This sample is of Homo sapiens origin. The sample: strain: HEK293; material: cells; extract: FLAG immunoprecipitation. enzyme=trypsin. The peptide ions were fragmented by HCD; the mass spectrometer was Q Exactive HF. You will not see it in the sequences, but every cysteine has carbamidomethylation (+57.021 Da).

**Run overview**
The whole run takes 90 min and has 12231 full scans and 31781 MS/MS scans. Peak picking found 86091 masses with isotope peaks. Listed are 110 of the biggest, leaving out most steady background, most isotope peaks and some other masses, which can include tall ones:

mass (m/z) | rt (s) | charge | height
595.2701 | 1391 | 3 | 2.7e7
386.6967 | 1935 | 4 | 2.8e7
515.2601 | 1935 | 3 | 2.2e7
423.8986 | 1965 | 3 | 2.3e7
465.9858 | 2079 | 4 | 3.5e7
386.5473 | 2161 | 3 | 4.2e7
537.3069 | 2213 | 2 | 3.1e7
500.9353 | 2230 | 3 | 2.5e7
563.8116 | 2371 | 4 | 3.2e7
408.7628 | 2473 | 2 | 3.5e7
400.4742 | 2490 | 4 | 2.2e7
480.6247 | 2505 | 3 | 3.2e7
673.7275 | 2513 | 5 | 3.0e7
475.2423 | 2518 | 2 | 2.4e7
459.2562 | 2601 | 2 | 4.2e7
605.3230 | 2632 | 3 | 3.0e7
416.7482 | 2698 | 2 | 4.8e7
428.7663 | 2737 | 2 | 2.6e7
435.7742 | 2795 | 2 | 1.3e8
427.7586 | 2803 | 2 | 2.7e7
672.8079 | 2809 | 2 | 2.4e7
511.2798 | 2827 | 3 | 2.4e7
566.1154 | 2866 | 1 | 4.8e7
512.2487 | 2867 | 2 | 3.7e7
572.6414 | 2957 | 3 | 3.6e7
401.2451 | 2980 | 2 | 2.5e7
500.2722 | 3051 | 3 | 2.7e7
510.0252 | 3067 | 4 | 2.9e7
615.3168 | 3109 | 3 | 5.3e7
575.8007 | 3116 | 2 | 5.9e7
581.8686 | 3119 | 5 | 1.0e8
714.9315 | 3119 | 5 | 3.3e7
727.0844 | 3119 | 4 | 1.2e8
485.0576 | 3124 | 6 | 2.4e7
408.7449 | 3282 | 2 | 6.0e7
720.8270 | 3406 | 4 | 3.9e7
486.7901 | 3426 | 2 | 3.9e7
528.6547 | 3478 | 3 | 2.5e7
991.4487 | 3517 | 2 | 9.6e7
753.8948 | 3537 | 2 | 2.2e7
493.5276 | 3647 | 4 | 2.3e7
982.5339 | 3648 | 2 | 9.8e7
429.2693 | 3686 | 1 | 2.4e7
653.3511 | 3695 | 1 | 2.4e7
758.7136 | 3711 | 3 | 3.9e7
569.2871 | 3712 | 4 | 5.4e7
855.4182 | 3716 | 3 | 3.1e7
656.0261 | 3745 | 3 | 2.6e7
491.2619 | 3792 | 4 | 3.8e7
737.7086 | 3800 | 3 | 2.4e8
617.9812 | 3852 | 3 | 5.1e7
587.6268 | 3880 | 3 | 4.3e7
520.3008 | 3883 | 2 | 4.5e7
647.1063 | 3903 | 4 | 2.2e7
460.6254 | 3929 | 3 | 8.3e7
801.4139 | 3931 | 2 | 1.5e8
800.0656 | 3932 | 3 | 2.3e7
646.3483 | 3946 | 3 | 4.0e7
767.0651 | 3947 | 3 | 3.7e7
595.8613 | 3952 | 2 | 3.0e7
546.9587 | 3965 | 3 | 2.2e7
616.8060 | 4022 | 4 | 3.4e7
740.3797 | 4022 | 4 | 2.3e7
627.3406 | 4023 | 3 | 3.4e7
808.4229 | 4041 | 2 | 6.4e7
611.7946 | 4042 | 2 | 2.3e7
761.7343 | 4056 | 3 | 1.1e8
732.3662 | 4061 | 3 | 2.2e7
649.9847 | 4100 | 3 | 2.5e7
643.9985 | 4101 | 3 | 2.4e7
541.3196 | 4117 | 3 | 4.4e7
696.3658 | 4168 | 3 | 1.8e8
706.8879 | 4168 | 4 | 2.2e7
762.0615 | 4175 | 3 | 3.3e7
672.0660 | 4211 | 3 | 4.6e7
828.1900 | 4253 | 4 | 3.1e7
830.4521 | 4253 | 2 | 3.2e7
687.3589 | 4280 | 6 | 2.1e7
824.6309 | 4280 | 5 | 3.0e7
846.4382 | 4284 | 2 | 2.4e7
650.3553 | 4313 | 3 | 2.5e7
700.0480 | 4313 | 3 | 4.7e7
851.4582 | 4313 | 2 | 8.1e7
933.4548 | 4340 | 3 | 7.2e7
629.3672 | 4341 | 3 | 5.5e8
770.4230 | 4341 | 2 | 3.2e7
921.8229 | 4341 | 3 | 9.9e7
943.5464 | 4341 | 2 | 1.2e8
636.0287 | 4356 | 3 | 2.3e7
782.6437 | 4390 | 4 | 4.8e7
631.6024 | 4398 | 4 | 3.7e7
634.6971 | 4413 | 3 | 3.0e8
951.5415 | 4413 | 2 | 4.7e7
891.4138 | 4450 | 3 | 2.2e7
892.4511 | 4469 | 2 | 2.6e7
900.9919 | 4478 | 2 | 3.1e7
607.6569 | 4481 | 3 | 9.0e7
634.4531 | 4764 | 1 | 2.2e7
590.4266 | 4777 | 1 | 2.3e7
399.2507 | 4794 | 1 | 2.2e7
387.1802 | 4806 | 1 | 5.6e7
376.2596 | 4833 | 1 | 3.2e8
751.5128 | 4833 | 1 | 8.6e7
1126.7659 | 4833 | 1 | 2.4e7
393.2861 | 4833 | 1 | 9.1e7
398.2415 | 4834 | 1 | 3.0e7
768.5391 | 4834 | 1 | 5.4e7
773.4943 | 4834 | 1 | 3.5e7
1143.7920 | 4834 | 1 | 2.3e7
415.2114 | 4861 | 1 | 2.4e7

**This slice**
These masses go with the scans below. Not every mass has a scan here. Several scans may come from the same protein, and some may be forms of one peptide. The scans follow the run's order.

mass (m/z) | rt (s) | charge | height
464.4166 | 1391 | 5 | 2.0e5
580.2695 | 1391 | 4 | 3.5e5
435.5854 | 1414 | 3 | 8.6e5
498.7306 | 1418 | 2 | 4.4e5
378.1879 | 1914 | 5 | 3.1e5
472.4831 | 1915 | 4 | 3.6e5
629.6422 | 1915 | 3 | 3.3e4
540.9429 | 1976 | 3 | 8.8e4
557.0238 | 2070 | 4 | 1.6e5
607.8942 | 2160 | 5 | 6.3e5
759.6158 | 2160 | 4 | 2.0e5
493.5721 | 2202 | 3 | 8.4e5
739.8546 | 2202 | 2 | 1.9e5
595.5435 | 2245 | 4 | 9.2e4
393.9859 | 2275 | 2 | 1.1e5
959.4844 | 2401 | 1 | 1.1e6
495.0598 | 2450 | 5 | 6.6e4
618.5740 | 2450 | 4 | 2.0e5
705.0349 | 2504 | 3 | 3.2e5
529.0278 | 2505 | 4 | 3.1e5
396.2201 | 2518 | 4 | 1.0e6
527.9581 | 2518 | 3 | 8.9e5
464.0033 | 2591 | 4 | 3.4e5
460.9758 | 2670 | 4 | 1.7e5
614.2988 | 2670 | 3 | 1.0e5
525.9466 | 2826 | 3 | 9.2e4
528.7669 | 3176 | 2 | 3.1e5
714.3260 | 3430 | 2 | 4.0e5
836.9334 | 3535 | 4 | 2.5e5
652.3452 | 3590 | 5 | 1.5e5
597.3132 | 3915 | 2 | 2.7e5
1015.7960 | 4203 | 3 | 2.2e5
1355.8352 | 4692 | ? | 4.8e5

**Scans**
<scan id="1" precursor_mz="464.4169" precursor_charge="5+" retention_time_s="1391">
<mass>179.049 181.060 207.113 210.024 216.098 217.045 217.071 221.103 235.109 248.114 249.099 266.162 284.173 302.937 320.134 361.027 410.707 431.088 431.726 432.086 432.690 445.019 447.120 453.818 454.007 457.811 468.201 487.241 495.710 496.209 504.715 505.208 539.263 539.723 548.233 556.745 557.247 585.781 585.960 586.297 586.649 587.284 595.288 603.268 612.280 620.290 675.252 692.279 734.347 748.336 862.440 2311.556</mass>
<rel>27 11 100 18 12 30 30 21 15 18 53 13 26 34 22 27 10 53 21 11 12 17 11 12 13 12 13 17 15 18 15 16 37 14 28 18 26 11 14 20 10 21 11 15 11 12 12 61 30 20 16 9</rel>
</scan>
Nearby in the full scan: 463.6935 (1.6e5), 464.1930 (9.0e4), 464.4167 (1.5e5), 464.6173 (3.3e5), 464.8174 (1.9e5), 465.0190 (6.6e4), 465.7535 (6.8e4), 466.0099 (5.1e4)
Assignments: 284.173 y2, 207.113 y3++, 587.284 y5, 734.347 y6, 862.440 y7, 431.726 y7++, 539.263 y9++, 612.280 y17+++, 557.247 b11++, 266.162 y2-H2O, 487.241 y8-NH3++, 248.114 b2-H2O, 249.099 b2-NH3, 320.134 b3-NH3, 432.690 b8-H2O++, 504.715 b10-H2O++, 505.208 b10-NH3++, 548.233 b11-H2O++, 216.098 int SQ, 235.109 int FS
Sequences that fit:
* QHAFSSHSSGSQSQKFSSEHK (90%)
Protein: OTU domain-containing protein 4 (OTUD4, Q01804)

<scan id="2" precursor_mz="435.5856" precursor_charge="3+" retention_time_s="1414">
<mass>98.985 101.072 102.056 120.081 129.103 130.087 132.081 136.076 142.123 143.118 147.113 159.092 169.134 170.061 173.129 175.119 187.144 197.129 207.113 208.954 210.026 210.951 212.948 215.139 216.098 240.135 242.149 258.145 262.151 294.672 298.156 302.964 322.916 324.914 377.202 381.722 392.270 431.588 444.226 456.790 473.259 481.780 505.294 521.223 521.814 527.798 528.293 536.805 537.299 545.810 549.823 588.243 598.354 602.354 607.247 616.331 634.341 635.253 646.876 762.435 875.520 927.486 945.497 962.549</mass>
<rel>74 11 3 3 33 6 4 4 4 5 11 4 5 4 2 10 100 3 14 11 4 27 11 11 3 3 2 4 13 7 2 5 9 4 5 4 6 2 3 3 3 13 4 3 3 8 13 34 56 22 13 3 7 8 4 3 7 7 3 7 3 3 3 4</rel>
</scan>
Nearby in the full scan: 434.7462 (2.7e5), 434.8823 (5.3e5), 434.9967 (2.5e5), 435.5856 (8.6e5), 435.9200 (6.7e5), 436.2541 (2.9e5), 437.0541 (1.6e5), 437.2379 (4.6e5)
Assignments: 147.113 y1, 377.202 y3, 505.294 y4, 634.341 y5, 762.435 y6, 381.722 y6++, 875.520 y7, 962.549 y8, 481.780 y8++, 545.810 y9++, 602.354 y10++, 215.139 b2, 129.103 y1-H2O, 130.087 y1-NH3, 258.145 y2-H2O, 616.331 y5-H2O, 536.805 y9-H2O++, 537.299 y9-NH3++, 197.129 b2-H2O, 187.144 a2, 216.098 int QS, 242.149 int IQ, 101.072 Q immonium, 102.056 E immonium
Sequences that fit:
* TIQSLKEKTEK (99%)
Protein: OTU domain-containing protein 4 (OTUD4, Q01804)

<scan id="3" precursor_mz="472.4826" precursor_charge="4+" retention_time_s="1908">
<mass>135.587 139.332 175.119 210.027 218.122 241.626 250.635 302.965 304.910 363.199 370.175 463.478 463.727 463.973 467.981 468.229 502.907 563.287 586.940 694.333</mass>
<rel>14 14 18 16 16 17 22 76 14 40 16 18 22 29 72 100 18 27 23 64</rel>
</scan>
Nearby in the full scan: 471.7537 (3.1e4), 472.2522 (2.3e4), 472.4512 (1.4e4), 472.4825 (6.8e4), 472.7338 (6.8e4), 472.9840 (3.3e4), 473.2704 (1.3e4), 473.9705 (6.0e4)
Assignments: 175.119 y1, 363.199 y3, 250.635 y4++, 586.940 y14+++, 563.287 b9++, 694.333 b11++, 241.626 y4-H2O++, 467.981 precursor-H2O++++, 468.229 precursor-NH3++++
Sequences that fit:
* KPDRERVEDFDHTSR (90%)
Protein: OTU domain-containing protein 4 (OTUD4, Q01804)

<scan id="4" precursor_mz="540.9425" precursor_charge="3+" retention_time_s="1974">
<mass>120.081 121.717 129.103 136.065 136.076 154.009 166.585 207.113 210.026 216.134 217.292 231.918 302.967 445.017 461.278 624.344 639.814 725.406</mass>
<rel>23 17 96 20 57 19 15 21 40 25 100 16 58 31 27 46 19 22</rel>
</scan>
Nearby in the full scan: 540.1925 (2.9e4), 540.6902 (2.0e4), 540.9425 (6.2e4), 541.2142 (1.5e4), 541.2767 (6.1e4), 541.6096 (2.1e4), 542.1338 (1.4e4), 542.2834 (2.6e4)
Assignments: 461.278 y4, 624.344 y5, 725.406 y6, 216.134 b2, 129.103 y1-H2O, 120.081 F immonium, 136.076 Y immonium
Sequences that fit:
* SKQFYNQTYGSR[Methyl]K (90%)
Protein: OTU domain-containing protein 4 (OTUD4, Q01804)

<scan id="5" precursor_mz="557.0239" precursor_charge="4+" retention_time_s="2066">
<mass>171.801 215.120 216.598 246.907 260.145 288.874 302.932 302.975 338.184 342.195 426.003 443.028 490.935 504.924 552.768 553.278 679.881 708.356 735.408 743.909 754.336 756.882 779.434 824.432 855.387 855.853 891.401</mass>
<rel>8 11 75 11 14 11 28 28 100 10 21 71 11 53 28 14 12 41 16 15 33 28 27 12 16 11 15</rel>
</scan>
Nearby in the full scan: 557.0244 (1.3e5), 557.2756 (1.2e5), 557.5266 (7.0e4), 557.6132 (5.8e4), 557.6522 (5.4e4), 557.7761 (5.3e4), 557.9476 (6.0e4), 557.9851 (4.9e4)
Assignments: 338.184 y2, 754.336 y6, 891.401 y7, 855.387 y15++, 260.145 b2, 342.195 b6-NH3++, 552.768 precursor-NH3++++
Sequences that fit:
* KMKKPSTSGQNFHSDVDYR (90%)
Protein: OTU domain-containing protein 4 (OTUD4, Q01804)

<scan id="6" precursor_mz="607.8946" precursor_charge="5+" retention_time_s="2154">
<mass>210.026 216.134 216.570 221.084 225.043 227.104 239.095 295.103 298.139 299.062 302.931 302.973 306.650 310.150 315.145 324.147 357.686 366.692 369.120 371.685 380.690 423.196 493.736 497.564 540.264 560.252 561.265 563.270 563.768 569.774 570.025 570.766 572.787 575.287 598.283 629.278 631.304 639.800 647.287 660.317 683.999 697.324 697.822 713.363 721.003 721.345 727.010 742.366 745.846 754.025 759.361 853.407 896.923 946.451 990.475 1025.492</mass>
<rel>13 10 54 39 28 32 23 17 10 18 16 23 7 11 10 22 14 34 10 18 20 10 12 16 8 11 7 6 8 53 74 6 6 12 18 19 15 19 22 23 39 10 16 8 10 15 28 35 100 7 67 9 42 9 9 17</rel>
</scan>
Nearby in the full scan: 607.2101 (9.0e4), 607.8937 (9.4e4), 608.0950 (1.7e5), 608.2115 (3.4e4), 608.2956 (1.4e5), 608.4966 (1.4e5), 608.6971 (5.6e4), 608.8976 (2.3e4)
Assignments: 575.287 y10++, 639.800 y11++, 697.324 y12++, 745.846 y13++, 497.564 y13+++, 540.264 y14+++, 853.407 y15++, 896.923 y16++, 598.283 y16+++, 946.451 y17++, 631.304 y17+++, 660.317 y18+++, 1025.492 y19++, 683.999 y19+++, 727.010 y20+++, 759.361 y21+++, 423.196 b4, 560.252 b5, 647.287 b6, 324.147 b6++, 380.690 b7++, 493.736 b9++, 561.265 y5-NH3, 629.278 b6-H2O, 315.145 b6-H2O++, 742.366 b7-H2O, 371.685 b7-H2O++, 563.768 b11-H2O++, 216.134 int SK, 227.104 int PE, 298.139 int PEA, 697.822 y12++ iso1
Sequences that fit:
* GEHVHSLPEASVSSKPDEGRTEQSSQTR (99%)
Protein: OTU domain-containing protein 4 (OTUD4, Q01804)

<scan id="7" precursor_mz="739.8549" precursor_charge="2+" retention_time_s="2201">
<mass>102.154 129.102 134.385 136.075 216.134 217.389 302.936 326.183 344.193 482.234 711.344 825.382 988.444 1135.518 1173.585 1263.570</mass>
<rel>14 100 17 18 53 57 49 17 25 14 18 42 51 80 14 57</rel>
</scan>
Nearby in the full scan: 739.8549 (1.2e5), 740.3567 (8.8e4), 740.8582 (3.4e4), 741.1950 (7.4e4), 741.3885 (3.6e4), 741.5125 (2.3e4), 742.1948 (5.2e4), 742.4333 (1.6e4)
Assignments: 482.234 y4, 711.344 y6, 825.382 y7, 988.444 y8, 1135.518 y9, 1263.570 y10, 216.134 b2, 344.193 b3, 326.183 b3-H2O, 136.075 Y immonium
Sequences that fit:
* SKQFYNQTYGSR (99%)
Protein: OTU domain-containing protein 4 (OTUD4, Q01804)

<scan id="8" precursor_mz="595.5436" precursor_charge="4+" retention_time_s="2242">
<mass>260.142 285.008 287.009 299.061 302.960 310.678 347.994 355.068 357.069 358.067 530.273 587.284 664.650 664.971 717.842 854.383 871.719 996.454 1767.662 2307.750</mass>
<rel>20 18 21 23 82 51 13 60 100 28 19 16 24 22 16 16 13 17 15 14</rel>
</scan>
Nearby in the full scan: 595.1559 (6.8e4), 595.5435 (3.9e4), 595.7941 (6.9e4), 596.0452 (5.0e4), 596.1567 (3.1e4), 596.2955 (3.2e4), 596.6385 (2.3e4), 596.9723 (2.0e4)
Assignments: 310.678 y5++, 587.284 y10++, 717.842 y12++, 996.454 y18++, 664.650 y18+++, 260.142 b2, 530.273 b10++
Sequences that fit:
* MKKPSTSGQNFHSDVDYRGPK (90%)
Protein: OTU domain-containing protein 4 (OTUD4, Q01804)

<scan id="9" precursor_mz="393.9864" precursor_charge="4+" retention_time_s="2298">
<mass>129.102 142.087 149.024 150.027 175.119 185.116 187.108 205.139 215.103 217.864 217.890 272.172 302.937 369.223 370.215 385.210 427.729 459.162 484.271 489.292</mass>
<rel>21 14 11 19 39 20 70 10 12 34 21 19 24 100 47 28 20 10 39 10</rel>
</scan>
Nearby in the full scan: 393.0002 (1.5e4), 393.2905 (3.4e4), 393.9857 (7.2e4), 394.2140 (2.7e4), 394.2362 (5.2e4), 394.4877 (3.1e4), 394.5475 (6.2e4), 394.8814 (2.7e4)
Assignments: 175.119 y1, 272.172 y2, 369.223 y3, 185.116 y3++
Sequences that fit:
* NPSKPIKAPSALPPR (45%)
Protein: OTU domain-containing protein 4 (OTUD4, Q01804), if the peptide is right

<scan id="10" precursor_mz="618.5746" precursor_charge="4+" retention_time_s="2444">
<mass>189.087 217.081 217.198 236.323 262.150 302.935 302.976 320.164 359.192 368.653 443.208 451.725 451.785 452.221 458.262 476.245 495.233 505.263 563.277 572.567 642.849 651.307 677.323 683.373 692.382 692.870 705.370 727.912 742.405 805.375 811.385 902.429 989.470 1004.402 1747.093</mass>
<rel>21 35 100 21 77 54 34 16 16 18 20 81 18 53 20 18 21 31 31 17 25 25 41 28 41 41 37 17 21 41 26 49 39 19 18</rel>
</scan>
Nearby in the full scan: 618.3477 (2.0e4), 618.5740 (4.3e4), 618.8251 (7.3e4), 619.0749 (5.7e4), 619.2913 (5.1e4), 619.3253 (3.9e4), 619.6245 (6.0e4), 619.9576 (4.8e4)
Assignments: 262.150 y2, 476.245 y4, 563.277 y5, 677.323 y6, 805.375 y8, 902.429 y9, 451.725 y9++, 989.470 y10, 495.233 y10++, 359.192 b3, 458.262 b4, 642.849 b12++, 692.382 b13++, 443.208 y9-NH3++, 683.373 b6-H2O
Sequences that fit:
* TEKVKDPKTAADVVSPGANSVDSR (90%)
Protein: OTU domain-containing protein 4 (OTUD4, Q01804)

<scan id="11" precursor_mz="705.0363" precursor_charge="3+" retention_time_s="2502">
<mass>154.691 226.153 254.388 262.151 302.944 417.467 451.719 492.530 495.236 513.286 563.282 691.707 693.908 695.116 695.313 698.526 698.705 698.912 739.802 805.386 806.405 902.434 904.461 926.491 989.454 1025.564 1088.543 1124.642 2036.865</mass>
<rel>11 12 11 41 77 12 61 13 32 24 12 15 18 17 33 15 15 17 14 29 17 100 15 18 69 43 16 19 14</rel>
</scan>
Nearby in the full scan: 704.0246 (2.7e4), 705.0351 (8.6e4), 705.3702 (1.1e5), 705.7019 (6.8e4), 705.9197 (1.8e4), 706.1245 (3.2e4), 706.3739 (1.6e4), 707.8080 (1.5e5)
Compared with scan 10, this peptide measures about 358.18 Da lighter. Shared peaks include scan 10's y2, y5, y8, y9, y9++, y10 and y10++. Moved by the same mass, divided by the ion's charge: that scan's b13++ to 513.286 (b10++ here).
Assignments: 262.151 y2, 563.282 y5, 805.386 y8, 902.434 y9, 451.719 y9++, 989.454 y10, 495.236 y10++, 1088.543 y11, 926.491 b9, 1025.564 b10, 513.286 b10++, 1124.642 b11
Sequences that fit:
* VKDPKTAADVVSPGANSVDSR (90%)
Protein: OTU domain-containing protein 4 (OTUD4, Q01804)

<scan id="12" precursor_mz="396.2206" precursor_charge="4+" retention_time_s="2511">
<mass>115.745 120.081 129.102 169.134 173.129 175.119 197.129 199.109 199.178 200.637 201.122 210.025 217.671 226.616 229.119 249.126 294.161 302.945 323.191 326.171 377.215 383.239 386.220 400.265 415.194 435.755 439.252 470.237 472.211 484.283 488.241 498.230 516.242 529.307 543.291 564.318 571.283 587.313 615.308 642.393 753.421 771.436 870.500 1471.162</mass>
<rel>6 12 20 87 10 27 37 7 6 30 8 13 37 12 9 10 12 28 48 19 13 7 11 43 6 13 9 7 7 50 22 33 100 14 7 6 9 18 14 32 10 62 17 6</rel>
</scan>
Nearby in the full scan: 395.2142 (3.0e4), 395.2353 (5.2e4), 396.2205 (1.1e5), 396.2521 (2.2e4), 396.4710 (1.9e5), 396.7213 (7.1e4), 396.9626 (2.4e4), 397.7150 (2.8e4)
Assignments: 175.119 y1, 400.265 y3, 200.637 y3++, 529.307 y4, 642.393 y5, 771.436 y6, 386.220 y6++, 870.500 y7, 435.755 y7++, 484.283 y8++, 323.191 y8+++, 415.194 b3, 516.242 b4, 615.308 b5, 383.239 y3-NH3, 753.421 y6-H2O, 377.215 y6-H2O++, 498.230 b4-H2O, 587.313 a5, 169.134 int VP-CO, 173.129 int TV-CO, 197.129 int VP, 201.122 int TV, 229.119 int VE, 326.171 int PVE, 439.252 int PVEL
Sequences that fit:
* ERETVPVELEPKR (99%)
Protein: OTU domain-containing protein 4 (OTUD4, Q01804)

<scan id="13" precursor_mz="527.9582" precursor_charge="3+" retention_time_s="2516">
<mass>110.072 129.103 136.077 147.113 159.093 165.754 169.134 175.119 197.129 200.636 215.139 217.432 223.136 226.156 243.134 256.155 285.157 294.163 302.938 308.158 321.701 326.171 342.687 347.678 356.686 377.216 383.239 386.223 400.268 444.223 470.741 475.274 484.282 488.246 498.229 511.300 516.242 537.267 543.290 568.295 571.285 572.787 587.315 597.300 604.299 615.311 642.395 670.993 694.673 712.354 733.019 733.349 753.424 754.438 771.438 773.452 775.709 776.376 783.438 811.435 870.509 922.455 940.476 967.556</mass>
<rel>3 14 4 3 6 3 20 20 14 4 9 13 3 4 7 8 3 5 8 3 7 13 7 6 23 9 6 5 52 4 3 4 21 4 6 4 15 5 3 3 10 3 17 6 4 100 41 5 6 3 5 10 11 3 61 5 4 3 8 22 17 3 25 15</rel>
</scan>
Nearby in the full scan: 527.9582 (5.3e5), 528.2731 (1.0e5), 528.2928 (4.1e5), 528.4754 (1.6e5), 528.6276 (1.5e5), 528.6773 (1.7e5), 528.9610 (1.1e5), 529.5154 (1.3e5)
The same neutral mass as scan 12, in a different charge state and at about the same time. Recurring here: scan 12's y1, y3, y3++, y5, y6, y6++, y7 and y8++.
Assignments: 175.119 y1, 400.268 y3, 200.636 y3++, 642.395 y5, 321.701 y5++, 771.438 y6, 386.223 y6++, 870.509 y7, 967.556 y8, 484.282 y8++, 516.242 b4, 615.311 b5, 308.158 b5++, 356.686 b6++, 811.435 b7, 940.476 b8, 470.741 b8++, 383.239 y3-NH3, 511.300 y4-H2O, 256.155 y4-H2O++, 753.424 y6-H2O, 377.216 y6-H2O++, 475.274 y8-H2O++, 498.229 b4-H2O, 597.300 b5-H2O, 347.678 b6-H2O++, 488.246 a4, 587.315 a5, 783.438 a7, 169.134 int VP-CO, 197.129 int VP, 215.139 int EL-CO, 226.156 int PK, 243.134 int EL, 326.171 int PVE, 568.295 int PVELE
Sequences that fit:
* ERETVPVELEPKR (99%)
Protein: OTU domain-containing protein 4 (OTUD4, Q01804)

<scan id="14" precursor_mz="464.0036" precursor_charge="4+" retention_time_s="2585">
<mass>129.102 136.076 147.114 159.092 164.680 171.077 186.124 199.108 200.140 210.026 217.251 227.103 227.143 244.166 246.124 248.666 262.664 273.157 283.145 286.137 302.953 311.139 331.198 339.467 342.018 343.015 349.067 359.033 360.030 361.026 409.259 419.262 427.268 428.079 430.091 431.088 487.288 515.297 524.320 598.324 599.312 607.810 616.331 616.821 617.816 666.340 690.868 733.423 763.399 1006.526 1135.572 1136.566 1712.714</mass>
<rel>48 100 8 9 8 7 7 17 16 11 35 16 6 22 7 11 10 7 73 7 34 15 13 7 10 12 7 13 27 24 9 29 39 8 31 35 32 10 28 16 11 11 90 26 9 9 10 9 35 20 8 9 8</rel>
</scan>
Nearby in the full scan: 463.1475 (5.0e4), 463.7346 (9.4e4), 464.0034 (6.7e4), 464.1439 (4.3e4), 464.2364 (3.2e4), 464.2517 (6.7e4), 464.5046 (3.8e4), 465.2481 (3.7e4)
Assignments: 147.114 y1, 419.262 y4, 733.423 y7, 1006.526 y9, 1135.572 y10, 616.821 y11++, 427.268 b4, 524.320 b5, 262.664 b5++, 617.816 b11++, 129.102 y1-H2O, 607.810 y11-H2O++, 409.259 b4-H2O, 200.140 a2, 273.157 int SGK, 159.092 W immonium, 1136.566 y10 iso1
Sequences that fit:
* NLKAPPPESWNTVSGKK (99%)
Protein: OTU domain-containing protein 4 (OTUD4, Q01804)

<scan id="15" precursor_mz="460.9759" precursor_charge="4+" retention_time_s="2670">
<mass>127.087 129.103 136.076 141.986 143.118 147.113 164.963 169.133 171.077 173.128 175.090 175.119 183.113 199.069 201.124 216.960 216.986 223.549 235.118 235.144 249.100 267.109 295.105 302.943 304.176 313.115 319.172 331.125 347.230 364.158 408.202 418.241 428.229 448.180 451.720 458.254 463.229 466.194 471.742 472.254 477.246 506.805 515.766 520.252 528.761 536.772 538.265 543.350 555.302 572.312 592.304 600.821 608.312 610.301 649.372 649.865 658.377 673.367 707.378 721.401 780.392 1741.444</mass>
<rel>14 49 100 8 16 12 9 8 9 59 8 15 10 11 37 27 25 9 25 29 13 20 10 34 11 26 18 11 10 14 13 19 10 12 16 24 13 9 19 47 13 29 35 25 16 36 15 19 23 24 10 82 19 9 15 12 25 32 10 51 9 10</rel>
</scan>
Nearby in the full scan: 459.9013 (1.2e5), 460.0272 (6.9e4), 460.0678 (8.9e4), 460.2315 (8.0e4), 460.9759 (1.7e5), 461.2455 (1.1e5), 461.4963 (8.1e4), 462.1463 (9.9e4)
Assignments: 147.113 y1, 472.254 y7++, 515.766 y8++, 572.312 y9++, 600.821 y10++, 331.125 b3, 129.103 y1-H2O, 592.304 y10-NH3++, 199.069 b2-H2O, 313.115 b3-H2O, 136.076 Y immonium
Sequences that fit:
* ESNYFGLSPEERREK (90%)
Protein: OTU domain-containing protein 4 (OTUD4, Q01804)
Probably mixed in: IPHEPVINSSNVHVGSR [z=4] - 175.119 y1, 319.172 y3, 418.241 y4, 477.246 b4, 555.302 y5, 673.367 b6

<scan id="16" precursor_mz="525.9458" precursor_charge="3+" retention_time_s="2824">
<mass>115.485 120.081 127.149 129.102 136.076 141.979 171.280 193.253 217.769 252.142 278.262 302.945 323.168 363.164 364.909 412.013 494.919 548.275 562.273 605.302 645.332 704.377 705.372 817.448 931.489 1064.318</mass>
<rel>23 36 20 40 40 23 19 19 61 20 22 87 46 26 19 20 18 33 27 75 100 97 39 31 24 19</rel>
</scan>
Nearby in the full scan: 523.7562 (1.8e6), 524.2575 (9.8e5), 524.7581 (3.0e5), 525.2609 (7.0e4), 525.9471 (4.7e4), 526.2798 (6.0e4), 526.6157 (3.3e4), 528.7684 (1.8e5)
Assignments: 548.275 y5, 645.332 y6, 323.168 y6++, 605.302 b5, 704.377 b6, 817.448 b7, 931.489 b8, 136.076 Y immonium
Sequences that fit:
* ARYVDVLNPSGTQR (90%)
Protein: Protein transport protein Sec16A (SEC16A, O15027)

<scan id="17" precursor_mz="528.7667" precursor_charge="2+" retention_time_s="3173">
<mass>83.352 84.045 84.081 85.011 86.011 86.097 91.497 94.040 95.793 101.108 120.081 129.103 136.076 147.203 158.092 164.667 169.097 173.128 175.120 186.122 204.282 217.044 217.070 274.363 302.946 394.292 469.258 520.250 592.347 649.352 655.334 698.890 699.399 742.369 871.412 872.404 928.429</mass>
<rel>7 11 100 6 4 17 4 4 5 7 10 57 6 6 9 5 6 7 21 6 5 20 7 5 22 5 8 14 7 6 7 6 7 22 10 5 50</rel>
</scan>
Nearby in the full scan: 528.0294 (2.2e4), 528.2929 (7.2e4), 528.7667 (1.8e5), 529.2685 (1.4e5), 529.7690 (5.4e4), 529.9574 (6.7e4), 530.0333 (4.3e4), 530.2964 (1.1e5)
Assignments: 175.120 y1, 469.258 y3, 655.334 y4, 742.369 y5, 871.412 y6, 928.429 y7, 186.122 b2, 158.092 y1-NH3, 169.097 b2-NH3, 101.108 a1, 520.250 precursor-NH3++, 84.045 E-H2O immonium, 84.081 K-NH3 immonium, 120.081 F immonium
Sequences that fit:
* KGESWFFR (99%)
Protein: Protein transport protein Sec16A (SEC16A, O15027)

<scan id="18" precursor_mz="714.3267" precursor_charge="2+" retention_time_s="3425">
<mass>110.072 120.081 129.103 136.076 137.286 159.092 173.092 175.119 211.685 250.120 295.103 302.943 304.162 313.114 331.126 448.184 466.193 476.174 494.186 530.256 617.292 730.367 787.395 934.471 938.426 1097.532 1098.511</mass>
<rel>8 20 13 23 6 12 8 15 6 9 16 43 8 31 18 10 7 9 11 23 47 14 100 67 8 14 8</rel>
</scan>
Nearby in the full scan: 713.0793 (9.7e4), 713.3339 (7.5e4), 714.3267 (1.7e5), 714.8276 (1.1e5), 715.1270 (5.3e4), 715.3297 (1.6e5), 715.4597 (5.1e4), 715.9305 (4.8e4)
Assignments: 175.119 y1, 304.162 y2, 530.256 y4, 617.292 y5, 730.367 y6, 787.395 y7, 934.471 y8, 1097.532 y9, 331.126 b3, 494.186 b4, 313.114 b3-H2O, 476.174 b4-H2O, 466.193 a4, 120.081 F immonium, 136.076 Y immonium
Sequences that fit:
* ESNYFGLSPEER (99%)
Protein: OTU domain-containing protein 4 (OTUD4, Q01804)

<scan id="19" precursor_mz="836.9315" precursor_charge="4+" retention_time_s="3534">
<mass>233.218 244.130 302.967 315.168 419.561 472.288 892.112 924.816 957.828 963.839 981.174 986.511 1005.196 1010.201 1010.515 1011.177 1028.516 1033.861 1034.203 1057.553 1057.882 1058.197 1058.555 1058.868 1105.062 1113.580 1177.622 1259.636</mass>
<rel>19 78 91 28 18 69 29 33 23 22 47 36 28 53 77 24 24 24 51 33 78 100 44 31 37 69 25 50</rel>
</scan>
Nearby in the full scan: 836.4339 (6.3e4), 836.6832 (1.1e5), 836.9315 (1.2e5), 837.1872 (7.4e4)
Assignments: 472.288 y4, 1259.636 y12, 1113.580 y21++, 1177.622 y22++, 986.511 y28+++, 1010.201 y29+++, 1033.861 y30+++, 1057.553 y31+++, 244.130 b3, 315.168 b4, 957.828 b29+++, 1105.062 y21-NH3++, 1034.203 y30+++ iso1, 1057.882 y31+++ iso1
Sequences that fit:
* TAAAAADVNGFKPLSGNEQLKNNGNSTSLPLSR at M+2 (50%)
* TAAAAADVN[Deamidated]GFKPLSGNEQLKNNGNSTSLPLSR at M+1 (40%)
The extra dalton could be deamidation or an isotope peak.
Protein: OTU domain-containing protein 4 (OTUD4, Q01804)

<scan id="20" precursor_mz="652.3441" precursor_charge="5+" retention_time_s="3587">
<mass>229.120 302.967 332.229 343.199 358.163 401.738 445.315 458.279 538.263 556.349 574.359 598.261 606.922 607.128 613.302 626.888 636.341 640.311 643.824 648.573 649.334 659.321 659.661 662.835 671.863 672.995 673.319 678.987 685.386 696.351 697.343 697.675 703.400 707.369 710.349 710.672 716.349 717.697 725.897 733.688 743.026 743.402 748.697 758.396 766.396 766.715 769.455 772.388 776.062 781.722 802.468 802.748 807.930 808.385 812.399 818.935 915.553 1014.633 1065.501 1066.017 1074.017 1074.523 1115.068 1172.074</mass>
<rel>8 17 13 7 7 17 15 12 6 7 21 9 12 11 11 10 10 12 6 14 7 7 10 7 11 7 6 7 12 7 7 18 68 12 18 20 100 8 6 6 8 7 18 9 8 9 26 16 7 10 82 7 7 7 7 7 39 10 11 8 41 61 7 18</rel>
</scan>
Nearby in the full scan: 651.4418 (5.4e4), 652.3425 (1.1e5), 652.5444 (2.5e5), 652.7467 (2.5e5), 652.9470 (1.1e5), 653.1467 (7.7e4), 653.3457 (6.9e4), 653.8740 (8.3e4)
Assignments: 332.229 y3, 445.315 y4, 574.359 y5, 703.400 y6, 802.468 y7, 401.738 y7++, 915.553 y8, 458.279 y8++, 1014.633 y9, 556.349 y10++, 229.120 b2, 812.399 b7, 613.302 b11++, 662.835 b12++, 659.321 b18+++, 697.343 b19+++, 1074.017 b20++, 716.349 b20+++, 748.697 b21+++, 1172.074 b22++, 781.722 b22+++, 685.386 y6-H2O, 343.199 y6-H2O++, 1065.501 b20-NH3++, 358.163 int VEE, 659.661 b18+++ iso1, 697.675 b19+++ iso1, 1074.523 b20++ iso1
Sequences that fit:
* LDHNGKFLNADVQGIHSENGPVLVEELGKK (90%)
Protein: OTU domain-containing protein 4 (OTUD4, Q01804)

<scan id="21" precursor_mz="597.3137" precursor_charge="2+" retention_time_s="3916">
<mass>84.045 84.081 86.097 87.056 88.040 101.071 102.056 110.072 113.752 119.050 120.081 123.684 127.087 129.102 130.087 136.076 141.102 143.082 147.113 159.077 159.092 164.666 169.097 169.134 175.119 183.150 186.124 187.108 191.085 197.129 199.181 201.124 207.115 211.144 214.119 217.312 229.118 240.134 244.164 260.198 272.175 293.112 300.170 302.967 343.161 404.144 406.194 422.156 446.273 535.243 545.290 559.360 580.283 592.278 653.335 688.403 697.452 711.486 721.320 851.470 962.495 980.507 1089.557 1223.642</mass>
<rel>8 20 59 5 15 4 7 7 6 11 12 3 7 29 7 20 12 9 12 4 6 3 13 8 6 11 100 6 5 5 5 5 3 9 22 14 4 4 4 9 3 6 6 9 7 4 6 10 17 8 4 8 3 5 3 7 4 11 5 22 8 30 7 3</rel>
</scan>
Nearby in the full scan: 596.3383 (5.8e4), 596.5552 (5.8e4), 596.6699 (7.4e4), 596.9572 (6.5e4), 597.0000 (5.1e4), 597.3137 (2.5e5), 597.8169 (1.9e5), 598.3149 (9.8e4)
Assignments: 147.113 y1, 260.198 y2, 446.273 y3, 559.360 y4, 688.403 y5, 851.470 y6, 980.507 y7, 214.119 b2, 343.161 b3, 129.102 y1-H2O, 130.087 y1-NH3, 962.495 y7-H2O, 87.056 a1, 186.124 a2, 201.124 int VE-CO, 229.118 int VE, 272.175 int IW-CO, 293.112 int EY, 300.170 int IW, 404.144 int EYE-H2O, 406.194 int YEI, 422.156 int EYE, 535.243 int EYEI, 592.278 int YEIW, 84.045 E-H2O immonium, 84.081 K-NH3 immonium, 86.097 L/I immonium, 102.056 E immonium, 136.076 Y immonium, 159.092 W immonium
Sequences that fit:
* NVEYEIWLK (99%)
Protein: OTU domain-containing protein 4 (OTUD4, Q01804)

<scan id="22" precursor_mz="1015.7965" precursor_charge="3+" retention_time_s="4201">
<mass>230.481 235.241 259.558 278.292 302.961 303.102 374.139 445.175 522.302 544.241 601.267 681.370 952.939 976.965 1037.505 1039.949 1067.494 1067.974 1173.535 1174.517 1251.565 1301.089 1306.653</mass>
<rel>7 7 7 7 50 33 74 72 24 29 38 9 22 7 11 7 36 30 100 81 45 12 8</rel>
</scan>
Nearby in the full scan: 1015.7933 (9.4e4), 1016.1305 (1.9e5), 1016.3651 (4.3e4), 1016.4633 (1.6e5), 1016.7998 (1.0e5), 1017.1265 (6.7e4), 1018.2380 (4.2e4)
Assignments: 522.302 y4, 1037.505 y9, 952.939 y18++, 1067.494 y21++, 1173.535 y23++, 1251.565 y25++, 1301.089 y26++, 303.102 b2, 374.139 b3, 445.175 b4, 544.241 b5, 601.267 b6
Sequences that fit:
* [Acetyl]-MEAAVGVPDGGDQGGAGPREDATPMDAYLR (90%)
Protein: OTU domain-containing protein 4 (OTUD4, Q01804)

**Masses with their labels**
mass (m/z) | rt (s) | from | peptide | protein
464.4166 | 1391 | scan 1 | QHAFSSHSSGSQSQKFSSEHK | OTUD4
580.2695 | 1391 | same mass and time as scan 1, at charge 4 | QHAFSSHSSGSQSQKFSSEHK | OTUD4
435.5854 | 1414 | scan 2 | TIQSLKEKTEK | OTUD4
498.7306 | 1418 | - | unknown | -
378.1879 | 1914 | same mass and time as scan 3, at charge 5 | KPDRERVEDFDHTSR | OTUD4
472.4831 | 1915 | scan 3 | KPDRERVEDFDHTSR | OTUD4
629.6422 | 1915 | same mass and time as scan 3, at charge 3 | KPDRERVEDFDHTSR | OTUD4
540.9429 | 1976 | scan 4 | SKQFYNQTYGSR[Methyl]K | OTUD4
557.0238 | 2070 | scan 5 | KMKKPSTSGQNFHSDVDYR | OTUD4
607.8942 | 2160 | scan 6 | GEHVHSLPEASVSSKPDEGRTEQSSQTR | OTUD4
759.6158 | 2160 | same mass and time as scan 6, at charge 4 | GEHVHSLPEASVSSKPDEGRTEQSSQTR | OTUD4
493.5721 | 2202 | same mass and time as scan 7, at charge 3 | SKQFYNQTYGSR | OTUD4
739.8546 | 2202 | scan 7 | SKQFYNQTYGSR | OTUD4
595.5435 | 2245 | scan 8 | MKKPSTSGQNFHSDVDYRGPK | OTUD4
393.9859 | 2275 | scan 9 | NPSKPIKAPSALPPR (only a guess) | OTUD4, if the peptide is right
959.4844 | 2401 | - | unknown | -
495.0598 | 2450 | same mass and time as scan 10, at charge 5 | TEKVKDPKTAADVVSPGANSVDSR | OTUD4
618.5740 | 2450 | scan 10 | TEKVKDPKTAADVVSPGANSVDSR | OTUD4
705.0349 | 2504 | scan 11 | VKDPKTAADVVSPGANSVDSR | OTUD4
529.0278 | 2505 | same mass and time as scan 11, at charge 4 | VKDPKTAADVVSPGANSVDSR | OTUD4
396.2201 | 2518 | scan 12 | ERETVPVELEPKR | OTUD4
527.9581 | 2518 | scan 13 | ERETVPVELEPKR | OTUD4
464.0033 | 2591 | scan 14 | NLKAPPPESWNTVSGKK | OTUD4
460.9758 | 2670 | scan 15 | ESNYFGLSPEERREK | OTUD4
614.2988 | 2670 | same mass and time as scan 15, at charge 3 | ESNYFGLSPEERREK | OTUD4
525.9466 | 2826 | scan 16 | ARYVDVLNPSGTQR | SEC16A
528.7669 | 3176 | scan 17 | KGESWFFR | SEC16A
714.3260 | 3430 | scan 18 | ESNYFGLSPEER | OTUD4
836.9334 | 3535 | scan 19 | TAAAAADVNGFKPLSGNEQLKNNGNSTSLPLSR at M+2 (uncertain) | OTUD4
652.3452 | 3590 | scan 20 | LDHNGKFLNADVQGIHSENGPVLVEELGKK | OTUD4
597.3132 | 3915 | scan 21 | NVEYEIWLK | OTUD4
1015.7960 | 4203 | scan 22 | [Acetyl]-MEAAVGVPDGGDQGGAGPREDATPMDAYLR | OTUD4
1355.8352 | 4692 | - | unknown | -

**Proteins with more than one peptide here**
- Scans 1, 2, 3, 4, 5, 6, 7, 8, 10, 11, 12, 13, 14, 15, 18, 19, 20, 21 and 22: 18 peptides of OTU domain-containing protein 4 (OTUD4, Q01804). These scans cover residues 1-30, 213-245, 258-266, 294-323, 328-365, 389-409, 421-450, 917-944, 971-1015 and 1039-1051 of its 1114 residues. Scan 9 may belong here too.
- Scans 16 and 17: 2 peptides of Protein transport protein Sec16A (SEC16A, O15027). These scans cover residues 2104-2111 and 2191-2204 of its 2357 residues.